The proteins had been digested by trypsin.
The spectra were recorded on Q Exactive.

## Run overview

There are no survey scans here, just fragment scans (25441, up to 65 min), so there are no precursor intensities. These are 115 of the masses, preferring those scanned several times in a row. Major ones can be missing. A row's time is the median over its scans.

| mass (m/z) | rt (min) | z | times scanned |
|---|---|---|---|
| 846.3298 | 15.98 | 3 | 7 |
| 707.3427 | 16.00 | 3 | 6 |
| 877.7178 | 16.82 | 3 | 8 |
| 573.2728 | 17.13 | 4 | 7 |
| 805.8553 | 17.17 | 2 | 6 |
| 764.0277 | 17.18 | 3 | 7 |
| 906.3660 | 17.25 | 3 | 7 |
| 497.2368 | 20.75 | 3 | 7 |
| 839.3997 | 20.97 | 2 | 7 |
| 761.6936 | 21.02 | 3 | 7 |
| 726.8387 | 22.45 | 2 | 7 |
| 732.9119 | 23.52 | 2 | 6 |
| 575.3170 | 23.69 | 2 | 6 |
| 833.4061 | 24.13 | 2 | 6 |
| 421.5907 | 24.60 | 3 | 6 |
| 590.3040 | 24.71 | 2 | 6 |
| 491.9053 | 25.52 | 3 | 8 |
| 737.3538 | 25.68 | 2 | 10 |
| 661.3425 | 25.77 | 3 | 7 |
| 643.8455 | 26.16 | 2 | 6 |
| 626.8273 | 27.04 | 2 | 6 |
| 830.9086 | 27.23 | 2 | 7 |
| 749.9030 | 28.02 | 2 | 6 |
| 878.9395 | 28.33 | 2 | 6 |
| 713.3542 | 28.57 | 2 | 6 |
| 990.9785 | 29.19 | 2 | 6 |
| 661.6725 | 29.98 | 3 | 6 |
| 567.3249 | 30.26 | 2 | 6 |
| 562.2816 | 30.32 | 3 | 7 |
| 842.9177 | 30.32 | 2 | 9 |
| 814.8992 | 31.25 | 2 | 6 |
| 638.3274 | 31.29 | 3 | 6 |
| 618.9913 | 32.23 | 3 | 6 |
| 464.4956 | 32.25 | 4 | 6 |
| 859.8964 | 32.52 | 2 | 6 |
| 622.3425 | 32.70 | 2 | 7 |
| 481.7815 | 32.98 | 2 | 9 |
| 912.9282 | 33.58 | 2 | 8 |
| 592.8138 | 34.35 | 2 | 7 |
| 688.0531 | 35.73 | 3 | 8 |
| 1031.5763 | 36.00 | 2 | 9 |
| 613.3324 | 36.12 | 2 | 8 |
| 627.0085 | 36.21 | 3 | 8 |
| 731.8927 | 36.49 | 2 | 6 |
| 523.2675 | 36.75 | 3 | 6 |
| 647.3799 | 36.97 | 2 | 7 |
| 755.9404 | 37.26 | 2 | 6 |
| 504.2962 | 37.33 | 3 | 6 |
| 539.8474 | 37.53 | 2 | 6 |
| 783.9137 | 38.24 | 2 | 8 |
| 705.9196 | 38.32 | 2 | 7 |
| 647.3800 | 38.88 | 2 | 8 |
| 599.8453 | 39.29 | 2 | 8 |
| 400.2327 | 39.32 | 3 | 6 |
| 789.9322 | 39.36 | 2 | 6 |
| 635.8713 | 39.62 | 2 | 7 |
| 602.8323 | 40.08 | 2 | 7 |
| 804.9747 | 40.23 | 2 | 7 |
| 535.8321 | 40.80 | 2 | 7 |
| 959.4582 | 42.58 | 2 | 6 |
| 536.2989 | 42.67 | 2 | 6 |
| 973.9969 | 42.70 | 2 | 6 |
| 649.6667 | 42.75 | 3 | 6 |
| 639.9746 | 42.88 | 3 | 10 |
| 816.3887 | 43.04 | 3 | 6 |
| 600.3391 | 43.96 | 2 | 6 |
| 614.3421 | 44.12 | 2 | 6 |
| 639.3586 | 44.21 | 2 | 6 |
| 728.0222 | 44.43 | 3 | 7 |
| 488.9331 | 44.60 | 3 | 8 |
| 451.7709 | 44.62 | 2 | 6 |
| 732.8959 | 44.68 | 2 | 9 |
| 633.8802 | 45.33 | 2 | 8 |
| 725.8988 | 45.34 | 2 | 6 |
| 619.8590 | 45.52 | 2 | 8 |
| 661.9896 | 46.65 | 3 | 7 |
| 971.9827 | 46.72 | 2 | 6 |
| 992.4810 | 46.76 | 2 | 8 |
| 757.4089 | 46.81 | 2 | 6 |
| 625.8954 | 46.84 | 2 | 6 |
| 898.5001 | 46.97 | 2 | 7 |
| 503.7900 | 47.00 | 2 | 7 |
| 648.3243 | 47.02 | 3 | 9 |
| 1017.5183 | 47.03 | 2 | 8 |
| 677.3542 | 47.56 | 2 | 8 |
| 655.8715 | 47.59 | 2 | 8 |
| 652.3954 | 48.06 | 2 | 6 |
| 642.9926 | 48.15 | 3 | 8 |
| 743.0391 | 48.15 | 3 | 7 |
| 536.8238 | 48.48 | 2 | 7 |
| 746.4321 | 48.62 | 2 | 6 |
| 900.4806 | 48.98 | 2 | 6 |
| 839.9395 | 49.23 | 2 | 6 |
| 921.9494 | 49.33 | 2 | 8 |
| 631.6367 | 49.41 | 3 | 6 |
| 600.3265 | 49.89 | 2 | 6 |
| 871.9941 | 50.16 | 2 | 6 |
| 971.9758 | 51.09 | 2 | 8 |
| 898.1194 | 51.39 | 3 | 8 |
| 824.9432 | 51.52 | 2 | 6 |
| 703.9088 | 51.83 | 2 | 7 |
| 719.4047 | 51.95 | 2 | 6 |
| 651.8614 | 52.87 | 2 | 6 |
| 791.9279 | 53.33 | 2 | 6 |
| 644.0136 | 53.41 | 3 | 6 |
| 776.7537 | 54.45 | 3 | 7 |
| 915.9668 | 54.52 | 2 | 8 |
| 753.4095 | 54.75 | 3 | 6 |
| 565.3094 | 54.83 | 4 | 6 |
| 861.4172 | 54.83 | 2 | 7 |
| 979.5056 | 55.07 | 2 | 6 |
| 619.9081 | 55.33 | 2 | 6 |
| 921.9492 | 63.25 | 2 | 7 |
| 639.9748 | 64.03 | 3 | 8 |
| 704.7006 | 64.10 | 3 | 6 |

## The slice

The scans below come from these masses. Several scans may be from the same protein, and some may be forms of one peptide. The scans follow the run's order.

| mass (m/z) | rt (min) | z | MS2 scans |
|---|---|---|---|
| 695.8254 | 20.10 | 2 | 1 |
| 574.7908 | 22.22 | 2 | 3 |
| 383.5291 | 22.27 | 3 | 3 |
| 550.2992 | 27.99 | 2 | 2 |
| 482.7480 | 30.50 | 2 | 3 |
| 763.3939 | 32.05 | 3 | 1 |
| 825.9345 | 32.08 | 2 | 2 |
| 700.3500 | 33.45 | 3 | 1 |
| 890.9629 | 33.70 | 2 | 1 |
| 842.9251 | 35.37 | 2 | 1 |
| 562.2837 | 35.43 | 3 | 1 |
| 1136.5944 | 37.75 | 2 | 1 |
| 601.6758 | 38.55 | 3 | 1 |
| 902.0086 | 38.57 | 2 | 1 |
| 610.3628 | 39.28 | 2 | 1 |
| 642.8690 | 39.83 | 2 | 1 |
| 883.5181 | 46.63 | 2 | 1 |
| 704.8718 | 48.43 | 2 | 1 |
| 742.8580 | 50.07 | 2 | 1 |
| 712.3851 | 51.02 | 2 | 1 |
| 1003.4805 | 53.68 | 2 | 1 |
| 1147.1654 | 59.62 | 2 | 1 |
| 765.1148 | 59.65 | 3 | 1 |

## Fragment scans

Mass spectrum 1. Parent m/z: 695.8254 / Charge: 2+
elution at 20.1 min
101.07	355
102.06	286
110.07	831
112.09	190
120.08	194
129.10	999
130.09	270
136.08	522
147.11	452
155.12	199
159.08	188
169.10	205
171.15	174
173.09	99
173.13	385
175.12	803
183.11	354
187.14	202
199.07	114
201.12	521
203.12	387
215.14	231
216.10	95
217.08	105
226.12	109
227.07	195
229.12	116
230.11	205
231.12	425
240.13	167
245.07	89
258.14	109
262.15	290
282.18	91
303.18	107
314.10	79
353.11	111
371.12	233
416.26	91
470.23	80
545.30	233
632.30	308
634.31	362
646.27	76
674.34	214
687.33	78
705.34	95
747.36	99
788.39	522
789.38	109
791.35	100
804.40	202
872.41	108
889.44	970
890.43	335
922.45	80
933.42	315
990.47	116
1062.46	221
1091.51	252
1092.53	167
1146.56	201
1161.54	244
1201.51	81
Interpretation: EDSGLTNEELQR
Certainty: 0.99
Runners-up: none
What each peak is:
101.07  immonium Q
102.06  a1
112.09  immonium R-NH3
175.12  y1
217.08  a2
227.07  b2-H2O
240.13  int(SGL-H2O)
245.07  b2
258.14  int(SGL)
303.18  y2
314.10  b3-H2O
371.12  b4-H2O
416.26  y3
545.30  y4
674.34  y5
788.39  y6
872.41  y7-NH3
889.44  y7
1146.56  y10

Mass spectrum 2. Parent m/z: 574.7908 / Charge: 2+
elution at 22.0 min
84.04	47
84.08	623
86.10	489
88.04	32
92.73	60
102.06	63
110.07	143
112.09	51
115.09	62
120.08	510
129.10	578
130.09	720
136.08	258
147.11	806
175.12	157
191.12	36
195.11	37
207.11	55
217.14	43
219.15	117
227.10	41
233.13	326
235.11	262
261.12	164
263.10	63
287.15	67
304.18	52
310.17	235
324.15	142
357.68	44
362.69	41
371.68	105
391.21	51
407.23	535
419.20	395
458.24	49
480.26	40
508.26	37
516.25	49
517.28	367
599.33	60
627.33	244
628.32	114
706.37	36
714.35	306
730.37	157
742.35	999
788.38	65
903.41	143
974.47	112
Interpretation: DFRPPEPYK
Certainty: 0.99
Runners-up: none
What each peak is:
84.04  immonium E-H2O
84.08  immonium K-NH3
88.04  a1
102.06  immonium E
112.09  immonium R-NH3
120.08  immonium F
129.10  y1-H2O
130.09  y1-NH3
136.08  immonium Y
147.11  y1
195.11  int(PP)
227.10  int(PE)
233.13  int(PY-CO)
235.11  a2
261.12  int(PY)
263.10  b2
304.18  int(FR)
310.17  y2
324.15  int(PPE)
371.68  b6++
391.21  a3
407.23  y3
419.20  b3
480.26  int(RPPE)
516.25  b4
517.28  y8++
714.35  a6
730.37  y6
742.35  b6

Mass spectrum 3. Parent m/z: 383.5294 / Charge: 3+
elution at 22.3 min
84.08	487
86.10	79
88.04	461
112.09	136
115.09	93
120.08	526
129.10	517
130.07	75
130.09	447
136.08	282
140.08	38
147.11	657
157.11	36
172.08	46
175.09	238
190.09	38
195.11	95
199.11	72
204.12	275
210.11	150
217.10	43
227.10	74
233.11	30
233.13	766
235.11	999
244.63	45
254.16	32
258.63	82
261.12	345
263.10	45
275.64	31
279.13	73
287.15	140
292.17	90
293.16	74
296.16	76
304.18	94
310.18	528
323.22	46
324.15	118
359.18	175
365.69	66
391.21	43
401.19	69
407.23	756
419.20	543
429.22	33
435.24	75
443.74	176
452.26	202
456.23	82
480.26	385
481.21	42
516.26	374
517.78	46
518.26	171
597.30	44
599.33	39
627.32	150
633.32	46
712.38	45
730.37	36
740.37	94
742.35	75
The same neutral mass as scan 2, in a different charge state and at about the same time. Recurring here: scan 2's b2, b3, b4, b6, y1, y2 and y3.
Interpretation: DFRPPEPYK
Certainty: 0.99
Runners-up: none
What each peak is:
84.08  immonium K-NH3
88.04  a1
112.09  immonium R-NH3
120.08  immonium F
129.10  y1-H2O
130.09  y1-NH3
136.08  immonium Y
147.11  y1
195.11  int(PP)
199.11  int(PE-CO)
204.12  y3++
210.11  b3++
227.10  int(PE)
233.13  int(PY-CO)
235.11  a2
254.16  int(RP)
258.63  b4++
261.12  int(PY)
263.10  b2
292.17  y2-H2O
296.16  y7+++
304.18  int(FR)
310.18  y2
324.15  int(PPE)
365.69  y6++
391.21  a3
401.19  b3-H2O
407.23  y3
419.20  b3
443.74  y7++
480.26  int(RPPE)
516.26  b4
518.26  y4-H2O
633.32  y5
742.35  b6

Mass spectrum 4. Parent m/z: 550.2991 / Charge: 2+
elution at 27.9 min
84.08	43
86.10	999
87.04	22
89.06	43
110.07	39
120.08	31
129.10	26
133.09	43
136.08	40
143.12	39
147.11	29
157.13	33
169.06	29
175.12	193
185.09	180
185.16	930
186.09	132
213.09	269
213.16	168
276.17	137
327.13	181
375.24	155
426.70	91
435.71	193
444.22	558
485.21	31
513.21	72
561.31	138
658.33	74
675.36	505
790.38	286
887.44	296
Interpretation: LVPDNWVTR
Certainty: 0.99
Runners-up: none
What each peak is:
86.10  immonium L/I
175.12  y1
185.09  int(PD-CO)
185.16  a2
213.09  int(PD)
213.16  b2
276.17  y2
327.13  int(PDN)
375.24  y3
435.71  y7-NH3++
444.22  y7++
513.21  int(PDNW)
561.31  y4
658.33  y5-NH3
675.36  y5
790.38  y6
887.44  y7

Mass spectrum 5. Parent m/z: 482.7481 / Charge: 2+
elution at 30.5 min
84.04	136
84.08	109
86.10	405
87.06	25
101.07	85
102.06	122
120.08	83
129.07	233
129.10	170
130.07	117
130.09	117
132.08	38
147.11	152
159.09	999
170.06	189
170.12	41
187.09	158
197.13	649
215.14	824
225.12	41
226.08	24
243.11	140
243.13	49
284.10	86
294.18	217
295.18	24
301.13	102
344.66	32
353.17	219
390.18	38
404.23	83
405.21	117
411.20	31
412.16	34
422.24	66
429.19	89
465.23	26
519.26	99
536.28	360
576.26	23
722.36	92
Interpretation: EIWNQFK
Certainty: 0.99
Runners-up: none
What each peak is:
84.04  immonium E-H2O
84.08  immonium K-NH3
86.10  immonium L/I
87.06  immonium N
101.07  immonium Q
102.06  a1
120.08  immonium F
129.10  y1-H2O
130.09  y1-NH3
147.11  y1
159.09  immonium W
215.14  a2
225.12  b2-H2O
243.11  int(NQ)
243.13  b2
294.18  y2
301.13  int(WN)
353.17  y5-NH3++
390.18  int(NQF)
404.23  y3-H2O
405.21  y3-NH3
411.20  b3-H2O
422.24  y3
429.19  int(WNQ)
519.26  y4-NH3
536.28  y4
576.26  int(WNQF)
722.36  y5

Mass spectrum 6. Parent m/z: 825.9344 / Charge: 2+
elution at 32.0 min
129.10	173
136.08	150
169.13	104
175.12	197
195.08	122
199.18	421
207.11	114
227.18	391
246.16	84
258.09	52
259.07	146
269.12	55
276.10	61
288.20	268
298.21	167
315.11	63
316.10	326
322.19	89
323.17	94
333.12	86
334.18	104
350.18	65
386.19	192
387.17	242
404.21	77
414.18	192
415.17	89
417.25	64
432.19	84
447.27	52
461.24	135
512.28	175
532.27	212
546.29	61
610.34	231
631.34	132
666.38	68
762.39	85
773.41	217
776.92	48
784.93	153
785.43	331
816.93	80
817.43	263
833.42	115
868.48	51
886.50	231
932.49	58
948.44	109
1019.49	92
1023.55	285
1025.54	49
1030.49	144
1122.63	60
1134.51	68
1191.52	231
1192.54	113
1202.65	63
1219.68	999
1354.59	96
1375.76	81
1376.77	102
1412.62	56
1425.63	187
Interpretation: QM(+15.99)GVPVHINIEEIR
Certainty: 0.99
Runners-up: none
What each peak is:
175.12  y1
258.09  b2-H2O
259.07  b2-NH3
269.12  b3-CH4SO
276.10  b2
288.20  y2
315.11  b3-H2O
316.10  b3-NH3
333.12  b3
414.18  b4-H2O
415.17  b4-NH3
417.25  y3
432.19  b4
447.27  int(PVHI)
512.28  y8++
546.29  y4
610.34  y10++
773.41  y6
816.93  precursor-H2O++
817.43  precursor-NH3++
886.50  y7
1023.55  y8
1122.63  y9
1202.65  y10-NH3
1219.68  y10
1375.76  y12
1376.77  y12 iso1
Likely interfering peptide: IIAYGDADAMVAGGAEK/2 at m/z 826.40, with b2 227.18, b3 298.21, y5 461.24, y6 532.27, y7 631.34, y8 762.39, y9 833.42, y11 1019.49, y12 1134.51, y13 1191.52, y14 1354.59, y15 1425.63

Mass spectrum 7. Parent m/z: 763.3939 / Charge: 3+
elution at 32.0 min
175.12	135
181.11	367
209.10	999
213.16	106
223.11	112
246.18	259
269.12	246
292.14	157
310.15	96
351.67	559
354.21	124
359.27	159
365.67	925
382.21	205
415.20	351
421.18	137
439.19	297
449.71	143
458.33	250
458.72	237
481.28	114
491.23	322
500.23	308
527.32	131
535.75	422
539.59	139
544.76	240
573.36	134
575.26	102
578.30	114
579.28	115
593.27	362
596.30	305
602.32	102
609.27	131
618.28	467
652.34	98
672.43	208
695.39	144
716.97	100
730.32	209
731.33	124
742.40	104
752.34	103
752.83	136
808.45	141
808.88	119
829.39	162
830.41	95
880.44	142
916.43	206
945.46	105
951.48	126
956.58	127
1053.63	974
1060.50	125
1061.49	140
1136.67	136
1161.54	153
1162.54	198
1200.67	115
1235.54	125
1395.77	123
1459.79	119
Interpretation: HATEPGHVSTAM(+15.99)PGNIVDVLVK
Certainty: 0.99
Runners-up: none
What each peak is:
181.11  a2
209.10  b2
213.16  int(IV)
246.18  y2
269.12  int(PGN)
292.14  b3-H2O
310.15  b3
359.27  y3
365.67  b7++
382.21  int(PGNI)
415.20  b8++
421.18  b4-H2O
439.19  b4
449.71  b9-H2O++
458.33  y4
458.72  b9++
481.28  int(PGNIV)
500.23  b10-H2O++
527.32  y10++
535.75  b11-H2O++
544.76  b11++
573.36  y5
575.26  b6-H2O
579.28  int(PGHVST)
593.27  b6
596.30  int(PGNIVD)
609.27  b12-H2O++
618.28  b12++
672.43  y6
752.34  b15++
808.88  b16++
829.39  b8
916.43  b9
956.58  y9
1053.63  y10
1136.67  y11-CH4SO
1200.67  y11
1235.54  b12
1459.79  y14

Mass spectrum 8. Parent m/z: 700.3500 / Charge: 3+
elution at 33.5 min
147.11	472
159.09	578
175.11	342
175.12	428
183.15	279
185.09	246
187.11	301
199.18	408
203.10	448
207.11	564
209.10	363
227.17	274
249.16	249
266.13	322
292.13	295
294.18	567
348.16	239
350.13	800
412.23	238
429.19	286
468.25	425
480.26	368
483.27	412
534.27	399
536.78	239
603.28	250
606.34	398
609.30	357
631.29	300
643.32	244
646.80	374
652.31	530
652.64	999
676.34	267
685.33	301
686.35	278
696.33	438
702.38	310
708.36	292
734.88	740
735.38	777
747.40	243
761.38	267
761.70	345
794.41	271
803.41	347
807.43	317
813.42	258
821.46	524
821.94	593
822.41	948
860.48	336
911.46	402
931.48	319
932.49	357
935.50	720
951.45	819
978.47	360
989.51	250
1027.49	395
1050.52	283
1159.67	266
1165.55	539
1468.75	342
Interpretation: TTYQHPLADHGAVVEWFK
Certainty: 0.99
Runners-up: none
What each peak is:
147.11  y1
159.09  immonium W
175.11  a2
185.09  b2-H2O
203.10  b2
266.13  int(HGA)
294.18  y2
348.16  b3-H2O
429.19  int(YQH)
468.25  y8++
480.26  y3
534.27  int(PLADH)
536.78  y9++
603.28  a5
609.30  y4
631.29  b5
646.80  b12++
686.35  y12++
696.33  b13++
708.36  y5
734.88  y13++
735.38  y13++ iso1
794.41  y14-H2O++
803.41  y14++
807.43  y6
860.48  y7-H2O
935.50  y8
1027.49  b9
1468.75  y13

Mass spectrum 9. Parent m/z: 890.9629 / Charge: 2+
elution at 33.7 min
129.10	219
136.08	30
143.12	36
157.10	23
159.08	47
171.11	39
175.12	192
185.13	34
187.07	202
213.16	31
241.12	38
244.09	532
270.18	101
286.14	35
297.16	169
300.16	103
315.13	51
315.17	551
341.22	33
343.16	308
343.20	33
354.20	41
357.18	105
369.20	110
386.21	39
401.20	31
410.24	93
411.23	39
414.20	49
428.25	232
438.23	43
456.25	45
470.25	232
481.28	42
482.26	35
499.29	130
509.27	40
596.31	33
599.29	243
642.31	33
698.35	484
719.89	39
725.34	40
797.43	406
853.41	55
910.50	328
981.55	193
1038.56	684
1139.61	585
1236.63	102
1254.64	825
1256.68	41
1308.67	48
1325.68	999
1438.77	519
Interpretation: GEGVLADTGALVVETGHR
Certainty: 0.99
Runners-up: none
What each peak is:
129.10  int(GV-CO)
157.10  int(GV)
159.08  a2
175.12  y1
185.13  int(LA)
187.07  b2
213.16  int(VL)
244.09  b3
270.18  int(GVL)
286.14  int(EGV)
300.16  int(LAD)
315.17  a4
341.22  int(GVLA)
343.16  b4
343.20  int(TGAL)
369.20  y3
401.20  int(LADT)
428.25  a5
438.23  b5-H2O
456.25  b5
470.25  y4
509.27  b6-H2O
599.29  y5
642.31  b7
698.35  y6
719.89  y14++
725.34  b8-H2O
797.43  y7
853.41  b10-H2O
910.50  y8
981.55  y9
1038.56  y10
1139.61  y11
1236.63  y12-H2O
1254.64  y12
1308.67  y13-NH3
1325.68  y13
1438.77  y14

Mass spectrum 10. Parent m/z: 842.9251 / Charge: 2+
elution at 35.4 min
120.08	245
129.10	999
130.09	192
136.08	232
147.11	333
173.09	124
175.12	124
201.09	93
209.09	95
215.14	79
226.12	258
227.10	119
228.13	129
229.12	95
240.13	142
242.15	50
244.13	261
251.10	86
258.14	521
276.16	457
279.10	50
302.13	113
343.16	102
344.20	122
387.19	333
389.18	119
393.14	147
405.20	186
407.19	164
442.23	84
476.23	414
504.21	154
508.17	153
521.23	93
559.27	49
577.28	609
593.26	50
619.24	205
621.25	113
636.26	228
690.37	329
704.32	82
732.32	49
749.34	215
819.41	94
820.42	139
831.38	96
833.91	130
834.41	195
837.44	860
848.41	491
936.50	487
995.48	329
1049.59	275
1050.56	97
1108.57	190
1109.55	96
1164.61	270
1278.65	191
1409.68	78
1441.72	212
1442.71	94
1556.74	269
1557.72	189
Interpretation: unidentified

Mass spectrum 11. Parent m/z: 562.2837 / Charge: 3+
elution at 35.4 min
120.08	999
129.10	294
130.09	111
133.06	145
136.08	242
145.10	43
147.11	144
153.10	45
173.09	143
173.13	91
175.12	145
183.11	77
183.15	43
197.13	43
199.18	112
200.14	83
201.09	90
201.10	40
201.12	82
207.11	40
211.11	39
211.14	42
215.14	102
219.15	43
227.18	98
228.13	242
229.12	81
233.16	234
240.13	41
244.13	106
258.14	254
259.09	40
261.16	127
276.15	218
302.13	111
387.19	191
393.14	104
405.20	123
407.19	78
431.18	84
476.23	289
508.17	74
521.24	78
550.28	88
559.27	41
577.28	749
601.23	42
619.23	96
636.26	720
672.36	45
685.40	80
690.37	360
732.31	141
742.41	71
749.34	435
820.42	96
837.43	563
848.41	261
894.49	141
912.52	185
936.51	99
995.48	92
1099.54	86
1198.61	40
Interpretation: unassigned

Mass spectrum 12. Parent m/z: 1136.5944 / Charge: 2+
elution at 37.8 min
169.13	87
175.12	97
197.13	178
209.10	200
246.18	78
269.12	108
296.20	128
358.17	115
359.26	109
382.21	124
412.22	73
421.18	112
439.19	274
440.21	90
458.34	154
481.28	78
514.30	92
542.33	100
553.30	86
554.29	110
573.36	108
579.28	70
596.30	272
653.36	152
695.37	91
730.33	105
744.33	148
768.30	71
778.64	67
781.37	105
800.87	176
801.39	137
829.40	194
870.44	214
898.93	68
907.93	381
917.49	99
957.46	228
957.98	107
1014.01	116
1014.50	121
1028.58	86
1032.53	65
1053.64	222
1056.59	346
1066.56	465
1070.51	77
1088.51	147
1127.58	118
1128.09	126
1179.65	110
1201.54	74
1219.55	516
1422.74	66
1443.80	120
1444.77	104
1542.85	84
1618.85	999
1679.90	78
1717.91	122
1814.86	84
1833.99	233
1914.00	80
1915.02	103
Relative to scan 7, this peptide measures about 15.99 Da lighter. Shared peaks include scan 7's b2, b4, b8, y2, y3, y4, y5 and y10. Moved by the same mass, divided by the ion's charge: scan 7's b12 to 1219.55, b15++ to 744.33, b16++ to 800.87, y14 to 1443.80.
Interpretation: HATEPGHVSTAMPGNIVDVLVK
Certainty: 0.99
Runners-up: none
What each peak is:
209.10  b2
246.18  y2
269.12  int(PGN)
359.26  y3
382.21  int(PGNI)
421.18  b4-H2O
439.19  b4
458.34  y4
481.28  int(PGNIV)
573.36  y5
596.30  int(PGNIVD)
730.33  b7
744.33  b15++
800.87  b16++
801.39  a8
829.40  b8
898.93  b18-H2O++
907.93  b18++
917.49  y18++
957.46  b19++
1014.01  b20++
1032.53  y20++
1053.64  y10
1070.51  b11-H2O
1088.51  b11
1127.58  precursor-H2O++
1128.09  precursor-NH3++
1201.54  b12-H2O
1219.55  b12
1443.80  y14
1542.85  y15
1679.90  y16
1814.86  b18
1833.99  y18

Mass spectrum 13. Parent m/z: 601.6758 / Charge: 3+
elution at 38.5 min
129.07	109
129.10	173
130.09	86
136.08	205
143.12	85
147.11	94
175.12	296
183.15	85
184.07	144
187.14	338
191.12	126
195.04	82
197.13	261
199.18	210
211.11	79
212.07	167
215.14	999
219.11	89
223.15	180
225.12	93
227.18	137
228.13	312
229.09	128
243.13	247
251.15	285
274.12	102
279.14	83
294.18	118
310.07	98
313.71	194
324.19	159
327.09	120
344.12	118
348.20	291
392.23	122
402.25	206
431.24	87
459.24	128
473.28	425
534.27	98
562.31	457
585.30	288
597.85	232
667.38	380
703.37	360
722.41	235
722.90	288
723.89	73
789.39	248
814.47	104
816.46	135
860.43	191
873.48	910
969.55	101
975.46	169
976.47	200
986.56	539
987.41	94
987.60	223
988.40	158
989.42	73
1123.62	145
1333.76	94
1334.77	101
Interpretation: EIVQPLHLGITEAGGLR
Certainty: 0.99
Runners-up: none
What each peak is:
129.07  int(AG)
175.12  y1
215.14  a2
223.15  int(LH-CO)
225.12  b2-H2O
228.13  int(VQ)
243.13  b2
251.15  int(LH)
324.19  b3-H2O
348.20  int(PLH)
402.25  y4
473.28  y5
562.31  y11++
585.30  y6-NH3
667.38  y13++
703.37  y7
722.41  y14-H2O++
722.90  y14-NH3++
816.46  y8
873.48  y9
969.55  b9-H2O
986.56  y10
1123.62  y11
1333.76  y13
1334.77  y13 iso1
Likely interfering peptide: NNDAGFGSFFK/2 at m/z 602.27, with y1 147.11, b2 229.09, y2 294.18, b3 344.12, y7 789.39, y8 860.43, y9 975.46

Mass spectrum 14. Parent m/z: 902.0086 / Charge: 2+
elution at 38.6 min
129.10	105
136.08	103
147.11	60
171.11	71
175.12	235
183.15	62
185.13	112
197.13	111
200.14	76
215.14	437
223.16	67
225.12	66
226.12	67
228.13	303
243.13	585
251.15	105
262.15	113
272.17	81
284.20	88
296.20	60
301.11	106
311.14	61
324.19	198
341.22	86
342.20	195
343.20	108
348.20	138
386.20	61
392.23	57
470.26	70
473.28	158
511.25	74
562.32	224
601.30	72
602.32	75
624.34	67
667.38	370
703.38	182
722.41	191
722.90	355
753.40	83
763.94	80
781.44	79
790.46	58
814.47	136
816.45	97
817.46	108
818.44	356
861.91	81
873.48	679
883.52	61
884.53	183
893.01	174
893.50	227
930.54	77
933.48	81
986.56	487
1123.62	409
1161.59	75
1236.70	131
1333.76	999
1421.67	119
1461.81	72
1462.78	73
Same neutral mass as scan 13, in a different charge state and at about the same time. Recurring here: scan 13's y7, y8, y9, y10, y11, y11++, y13 and y13++.
Interpretation: EIVQPLHLGITEAGGLR
Certainty: 0.99
Runners-up: none
What each peak is:
171.11  int(LG)
175.12  y1
200.14  int(VQ-CO)
215.14  a2
223.16  int(LH-CO)
225.12  b2-H2O
226.12  int(QP)
228.13  int(VQ)
243.13  b2
251.15  int(LH)
284.20  int(LGI)
324.19  b3-H2O
341.22  int(IVQ)
342.20  b3
348.20  int(PLH)
470.26  b4
473.28  y5
562.32  y11++
602.32  y6
667.38  y13++
703.38  y7
722.41  y14-H2O++
722.90  y14-NH3++
816.45  y8
817.46  b7
873.48  y9
893.01  precursor-H2O++
893.50  precursor-NH3++
930.54  b8
986.56  y10
1123.62  y11
1236.70  y12
1333.76  y13
1461.81  y14

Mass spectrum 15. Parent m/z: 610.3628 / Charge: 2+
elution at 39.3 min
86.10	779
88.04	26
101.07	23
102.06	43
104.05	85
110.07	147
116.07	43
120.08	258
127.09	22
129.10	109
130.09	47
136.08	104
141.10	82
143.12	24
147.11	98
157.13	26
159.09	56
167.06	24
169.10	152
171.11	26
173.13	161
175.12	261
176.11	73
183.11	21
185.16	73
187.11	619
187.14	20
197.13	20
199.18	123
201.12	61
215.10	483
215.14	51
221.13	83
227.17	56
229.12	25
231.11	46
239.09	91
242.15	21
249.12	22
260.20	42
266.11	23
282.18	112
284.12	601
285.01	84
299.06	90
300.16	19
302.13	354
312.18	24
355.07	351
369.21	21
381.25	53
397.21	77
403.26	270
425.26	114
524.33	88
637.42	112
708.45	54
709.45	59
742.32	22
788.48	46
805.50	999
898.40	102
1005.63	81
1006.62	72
Interpretation: DVSLPALVLHR
Certainty: 0.99
Runners-up: none
What each peak is:
86.10  immonium L/I
88.04  a1
110.07  immonium H
141.10  int(PA-CO)
169.10  int(PA)
173.13  int(SL-CO)
175.12  y1
183.11  int(SL-H2O)
187.11  a2
201.12  int(SL)
215.10  b2
282.18  int(LPA)
284.12  b3-H2O
302.13  b3
312.18  y2
369.21  int(SLPA)
381.25  int(PALV)
397.21  b4-H2O
403.26  y7++
425.26  y3
524.33  y4
637.42  y5
708.45  y6
788.48  y7-NH3
805.50  y7
1005.63  y9

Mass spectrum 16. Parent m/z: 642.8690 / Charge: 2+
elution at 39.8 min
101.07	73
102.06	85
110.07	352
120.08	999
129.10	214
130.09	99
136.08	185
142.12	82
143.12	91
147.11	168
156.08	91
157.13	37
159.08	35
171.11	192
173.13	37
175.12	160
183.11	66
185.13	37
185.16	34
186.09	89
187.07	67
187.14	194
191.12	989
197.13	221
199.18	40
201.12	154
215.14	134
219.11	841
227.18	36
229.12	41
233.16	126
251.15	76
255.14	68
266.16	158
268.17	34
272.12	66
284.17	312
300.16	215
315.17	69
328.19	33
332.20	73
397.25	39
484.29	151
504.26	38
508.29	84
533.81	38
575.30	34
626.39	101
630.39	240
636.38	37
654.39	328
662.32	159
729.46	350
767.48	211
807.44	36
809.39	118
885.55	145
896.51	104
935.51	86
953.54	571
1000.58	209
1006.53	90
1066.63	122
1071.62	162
Interpretation: AFLGELGLSLHK
Certainty: 0.99
Runners-up: none
What each peak is:
102.06  immonium E
110.07  immonium H
120.08  immonium F
129.10  y1-H2O
130.09  y1-NH3
143.12  int(LG-CO)
147.11  y1
159.08  int(GE-CO)
171.11  int(LG)
173.13  int(LS-CO)
183.11  int(LS-H2O)
187.07  int(GE)
191.12  a2
201.12  int(LS)
219.11  b2
251.15  int(LH)
266.16  y2-H2O
284.17  y2
300.16  int(LGE)
332.20  b3
397.25  y3
484.29  y4
533.81  y10++
636.38  y6-H2O
654.39  y6
767.48  y7
896.51  y8
953.54  y9
1066.63  y10

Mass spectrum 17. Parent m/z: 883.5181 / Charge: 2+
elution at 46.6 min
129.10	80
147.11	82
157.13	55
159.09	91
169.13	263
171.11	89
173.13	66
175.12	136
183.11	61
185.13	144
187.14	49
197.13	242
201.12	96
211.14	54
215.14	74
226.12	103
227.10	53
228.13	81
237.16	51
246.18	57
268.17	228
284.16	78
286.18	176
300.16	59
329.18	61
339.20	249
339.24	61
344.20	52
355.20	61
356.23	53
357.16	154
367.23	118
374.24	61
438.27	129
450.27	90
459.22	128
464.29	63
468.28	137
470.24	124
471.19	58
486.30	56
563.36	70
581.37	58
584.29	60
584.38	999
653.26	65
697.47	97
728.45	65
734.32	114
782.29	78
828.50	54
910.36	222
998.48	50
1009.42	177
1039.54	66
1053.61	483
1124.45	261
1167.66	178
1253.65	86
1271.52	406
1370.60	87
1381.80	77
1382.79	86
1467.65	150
Interpretation: LATVTLNPQMIPLQVK
Certainty: 0.99
Runners-up: none
What each peak is:
129.10  y1-H2O
147.11  y1
157.13  a2
185.13  b2
246.18  y2
268.17  b3-H2O
286.18  b3
329.18  int(TLN)
339.20  int(PLQ)
356.23  y3-H2O
357.16  int(PQM)
367.23  b4-H2O
374.24  y3
438.27  int(PLQV)
468.28  b5-H2O
470.24  int(PQMI)
486.30  b5
581.37  b6-H2O
584.38  y5
828.50  y7
1053.61  y9
1167.66  y10

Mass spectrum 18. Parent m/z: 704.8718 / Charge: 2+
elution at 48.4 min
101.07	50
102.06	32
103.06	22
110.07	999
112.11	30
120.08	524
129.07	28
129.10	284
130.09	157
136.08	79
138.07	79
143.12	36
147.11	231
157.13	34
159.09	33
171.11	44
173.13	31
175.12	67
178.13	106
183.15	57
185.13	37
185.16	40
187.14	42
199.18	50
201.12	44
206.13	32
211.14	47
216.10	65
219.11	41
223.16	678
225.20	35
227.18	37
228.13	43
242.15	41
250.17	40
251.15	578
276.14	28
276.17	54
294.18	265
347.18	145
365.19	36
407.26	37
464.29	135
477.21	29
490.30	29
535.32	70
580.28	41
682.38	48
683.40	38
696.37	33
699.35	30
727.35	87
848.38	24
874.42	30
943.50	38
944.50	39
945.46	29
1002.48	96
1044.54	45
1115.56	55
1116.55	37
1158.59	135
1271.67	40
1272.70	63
Interpretation: HLNTNFFAGLFK
Certainty: 0.99
Runners-up: none
What each peak is:
101.07  int(AG-CO)
110.07  immonium H
120.08  immonium F
129.07  int(AG)
129.10  y1-H2O
130.09  y1-NH3
143.12  int(GL-CO)
147.11  y1
171.11  int(GL)
216.10  int(NT)
219.11  int(FA)
223.16  a2
228.13  int(LN)
242.15  int(AGL)
251.15  b2
276.14  int(FAG)
276.17  y2-H2O
294.18  y2
347.18  b3-H2O
365.19  b3
407.26  y3
464.29  y4
477.21  int(NTNF)
535.32  y5
580.28  b5
699.35  a6
727.35  b6
874.42  b7
943.50  y8
944.50  y8 iso1
945.46  b8
1002.48  b9
1044.54  y9
1115.56  b10
1158.59  y10
1271.67  y11

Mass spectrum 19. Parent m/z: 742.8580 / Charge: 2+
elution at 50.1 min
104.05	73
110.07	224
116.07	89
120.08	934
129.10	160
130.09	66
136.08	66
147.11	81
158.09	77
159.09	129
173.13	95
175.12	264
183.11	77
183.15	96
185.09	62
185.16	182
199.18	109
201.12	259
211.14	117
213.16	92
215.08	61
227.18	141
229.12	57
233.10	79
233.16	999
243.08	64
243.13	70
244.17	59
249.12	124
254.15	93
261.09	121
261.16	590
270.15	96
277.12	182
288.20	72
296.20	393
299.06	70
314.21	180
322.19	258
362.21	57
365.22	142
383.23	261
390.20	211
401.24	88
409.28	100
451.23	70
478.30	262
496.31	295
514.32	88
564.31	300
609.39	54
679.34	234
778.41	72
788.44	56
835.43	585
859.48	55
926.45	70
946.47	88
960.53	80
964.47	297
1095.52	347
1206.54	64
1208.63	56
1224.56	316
Interpretation: LFEMEGVDLEFR
Certainty: 0.99
Runners-up: none
What each peak is:
104.05  immonium M
120.08  immonium F
158.09  y1-NH3
175.12  y1
201.12  int(DL-CO)
229.12  int(DL)
233.10  int(EM-CO)
233.16  a2
243.08  int(EM-H2O)
243.13  int(LE)
249.12  int(FE-CO)
261.09  int(EM)
261.16  b2
277.12  int(FE)
322.19  y2
362.21  a3
390.20  b3
451.23  y3
564.31  y4
679.34  y5
778.41  y6
835.43  y7
946.47  y8-H2O
964.47  y8
1095.52  y9
1206.54  y10-H2O
1224.56  y10

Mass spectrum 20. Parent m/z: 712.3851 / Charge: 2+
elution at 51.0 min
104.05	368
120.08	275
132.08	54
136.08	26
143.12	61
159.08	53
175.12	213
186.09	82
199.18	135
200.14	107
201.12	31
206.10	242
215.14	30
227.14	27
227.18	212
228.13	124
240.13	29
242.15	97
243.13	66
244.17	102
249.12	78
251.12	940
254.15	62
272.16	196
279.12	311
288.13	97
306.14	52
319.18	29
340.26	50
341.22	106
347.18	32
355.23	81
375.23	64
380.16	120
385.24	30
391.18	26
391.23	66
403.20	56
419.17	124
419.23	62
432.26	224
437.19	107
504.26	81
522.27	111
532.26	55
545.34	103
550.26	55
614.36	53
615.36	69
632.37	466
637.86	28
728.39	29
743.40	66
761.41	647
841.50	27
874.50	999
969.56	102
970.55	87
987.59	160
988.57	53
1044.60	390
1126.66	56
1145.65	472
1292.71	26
Interpretation: MFTGIIESIGSIR
Certainty: 0.99
Runners-up: none
What each peak is:
104.05  immonium M
120.08  immonium F
159.08  int(TG)
175.12  y1
199.18  int(II-CO)
201.12  int(SI)
215.14  int(IE-CO)
227.18  int(II)
243.13  int(IE)
249.12  int(FT)
251.12  a2
254.15  int(TGI-H2O)
272.16  int(TGI)
279.12  b2
288.13  int(FTG-H2O)
306.14  int(FTG)
375.23  y3
380.16  b3
385.24  int(TGII)
419.17  b4-H2O
419.23  int(FTGI)
432.26  y4
437.19  b4
522.27  a5
532.26  b5-H2O
545.34  y5
550.26  b5
614.36  y6-H2O
632.37  y6
637.86  y12-H2O++
743.40  y7-H2O
761.41  y7
874.50  y8
987.59  y9
1044.60  y10
1145.65  y11
1292.71  y12

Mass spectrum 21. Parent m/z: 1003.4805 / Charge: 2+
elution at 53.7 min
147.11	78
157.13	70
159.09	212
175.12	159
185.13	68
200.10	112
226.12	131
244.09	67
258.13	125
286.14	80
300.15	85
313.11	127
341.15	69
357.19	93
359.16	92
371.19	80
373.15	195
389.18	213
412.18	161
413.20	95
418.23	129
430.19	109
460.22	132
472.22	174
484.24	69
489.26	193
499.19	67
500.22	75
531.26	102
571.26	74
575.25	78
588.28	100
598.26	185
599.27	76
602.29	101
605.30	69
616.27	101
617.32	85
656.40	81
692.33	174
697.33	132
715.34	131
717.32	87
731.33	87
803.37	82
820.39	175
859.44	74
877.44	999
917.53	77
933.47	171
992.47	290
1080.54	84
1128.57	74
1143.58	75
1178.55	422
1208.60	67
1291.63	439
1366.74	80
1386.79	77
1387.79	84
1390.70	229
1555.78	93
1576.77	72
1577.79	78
Interpretation: GSVDAWVIWDPYQAAAEK
Certainty: 0.90
Runners-up: none
What each peak is:
147.11  y1
159.09  immonium W
200.10  int(QA)
226.12  b3-H2O
258.13  int(AW)
286.14  int(VDA)
341.15  b4-H2O
359.16  b4
373.15  int(DAW)
389.18  int(PYQ)
412.18  b5-H2O
418.23  y4
430.19  b5
460.22  int(PYQA)
472.22  int(VDAW)
489.26  y5
531.26  int(PYQAA)
588.28  a6
598.26  b6-H2O
602.29  int(PYQAAA)
616.27  b6
617.32  y6
697.33  b7-H2O
715.34  b7
877.44  y8
992.47  y9
1178.55  y10
1291.63  y11
1390.70  y12
1576.77  y13
1577.79  y13 iso1

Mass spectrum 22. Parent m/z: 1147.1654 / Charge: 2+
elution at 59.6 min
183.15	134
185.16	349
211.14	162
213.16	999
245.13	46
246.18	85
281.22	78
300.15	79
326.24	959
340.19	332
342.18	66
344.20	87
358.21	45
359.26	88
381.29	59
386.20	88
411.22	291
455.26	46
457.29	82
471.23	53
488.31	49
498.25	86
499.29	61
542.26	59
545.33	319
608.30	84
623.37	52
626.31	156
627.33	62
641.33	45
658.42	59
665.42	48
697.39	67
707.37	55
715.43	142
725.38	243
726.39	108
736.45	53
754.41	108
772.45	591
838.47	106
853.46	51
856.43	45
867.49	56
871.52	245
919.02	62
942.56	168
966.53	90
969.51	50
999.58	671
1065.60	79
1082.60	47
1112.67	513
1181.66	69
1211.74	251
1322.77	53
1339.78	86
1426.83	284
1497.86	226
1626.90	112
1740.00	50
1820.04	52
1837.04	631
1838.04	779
Interpretation: VILMPLEASQVIGAVGGIGEIVK
Certainty: 0.99
Runners-up: none
What each peak is:
183.15  int(PL-CO)
185.16  a2
211.14  int(PL)
213.16  b2
245.13  int(LM)
246.18  y2
300.15  int(IGE)
326.24  b3
340.19  int(PLE)
342.18  int(LMP)
358.21  int(ILM)
359.26  y3
386.20  int(ASQV)
411.22  int(PLEA)
457.29  b4
471.23  int(MPLE)
488.31  y4
498.25  int(PLEAS)
545.33  y5
626.31  int(PLEASQ)
658.42  y6
715.43  y7
772.45  y8
867.49  b8
871.52  y9
919.02  y19++
942.56  y10
999.58  y11
1082.60  b10
1112.67  y12
1181.66  b11
1211.74  y13
1322.77  y14-NH3
1426.83  y15
1497.86  y16
1626.90  y17
1740.00  y18
1837.04  y19
1838.04  y19 iso1

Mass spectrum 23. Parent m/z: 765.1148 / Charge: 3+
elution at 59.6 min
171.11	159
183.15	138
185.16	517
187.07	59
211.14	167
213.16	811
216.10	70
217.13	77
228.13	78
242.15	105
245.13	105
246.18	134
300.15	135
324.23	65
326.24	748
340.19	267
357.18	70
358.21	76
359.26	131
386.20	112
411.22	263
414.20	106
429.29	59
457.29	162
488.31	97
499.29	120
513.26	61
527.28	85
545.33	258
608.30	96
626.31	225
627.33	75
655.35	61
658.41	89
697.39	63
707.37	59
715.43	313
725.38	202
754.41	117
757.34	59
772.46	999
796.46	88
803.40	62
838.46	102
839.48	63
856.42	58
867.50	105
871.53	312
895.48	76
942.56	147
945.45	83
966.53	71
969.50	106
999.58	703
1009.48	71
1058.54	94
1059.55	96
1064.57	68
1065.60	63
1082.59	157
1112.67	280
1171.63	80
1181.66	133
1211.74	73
The same neutral mass as scan 22, at another charge and at about the same time. Shared peaks include scan 22's y6, y7, y8, y9, y10, y11, y12 and y13.
Interpretation: VILMPLEASQVIGAVGGIGEIVK
Certainty: 0.99
Runners-up: none
What each peak is:
171.11  int(IG)
183.15  int(PL-CO)
185.16  a2
187.07  int(GE)
211.14  int(PL)
213.16  b2
216.10  int(SQ)
217.13  int(LM-CO)
228.13  int(QV)
242.15  int(IGA)
245.13  int(LM)
246.18  y2
300.15  int(IGE)
326.24  b3
340.19  int(PLE)
357.18  int(GIGE)
358.21  int(ILM)
359.26  y3
386.20  int(ASQV)
411.22  int(PLEA)
429.29  a4
457.29  b4
488.31  y4
545.33  y5
626.31  int(PLEASQ)
658.41  y6
715.43  y7
772.46  y8
796.46  b7
867.50  b8
871.53  y9
942.56  y10
999.58  y11
1064.57  b10-H2O
1082.59  b10
1112.67  y12
1181.66  b11
1211.74  y13

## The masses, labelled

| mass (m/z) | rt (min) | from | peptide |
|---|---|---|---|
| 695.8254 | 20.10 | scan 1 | EDSGLTNEELQR |
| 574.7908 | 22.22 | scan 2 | DFRPPEPYK |
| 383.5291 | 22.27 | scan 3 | DFRPPEPYK |
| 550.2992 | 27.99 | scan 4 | LVPDNWVTR |
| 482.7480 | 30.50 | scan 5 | EIWNQFK |
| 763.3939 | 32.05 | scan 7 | HATEPGHVSTAM(+15.99)PGNIVDVLVK |
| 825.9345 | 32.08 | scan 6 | QM(+15.99)GVPVHINIEEIR |
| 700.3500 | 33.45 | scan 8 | TTYQHPLADHGAVVEWFK |
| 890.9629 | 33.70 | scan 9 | GEGVLADTGALVVETGHR |
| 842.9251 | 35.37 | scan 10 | unassigned |
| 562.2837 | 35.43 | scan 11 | unassigned |
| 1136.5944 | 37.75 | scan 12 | HATEPGHVSTAMPGNIVDVLVK |
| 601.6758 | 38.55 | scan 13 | EIVQPLHLGITEAGGLR |
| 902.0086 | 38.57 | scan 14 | EIVQPLHLGITEAGGLR |
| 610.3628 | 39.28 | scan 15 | DVSLPALVLHR |
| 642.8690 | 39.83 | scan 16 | AFLGELGLSLHK |
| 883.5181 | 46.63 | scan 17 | LATVTLNPQMIPLQVK |
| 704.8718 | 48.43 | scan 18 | HLNTNFFAGLFK |
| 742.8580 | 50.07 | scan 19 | LFEMEGVDLEFR |
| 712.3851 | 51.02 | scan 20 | MFTGIIESIGSIR |
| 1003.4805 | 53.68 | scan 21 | GSVDAWVIWDPYQAAAEK |
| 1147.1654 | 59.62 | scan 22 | VILMPLEASQVIGAVGGIGEIVK |
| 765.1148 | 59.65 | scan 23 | VILMPLEASQVIGAVGGIGEIVK |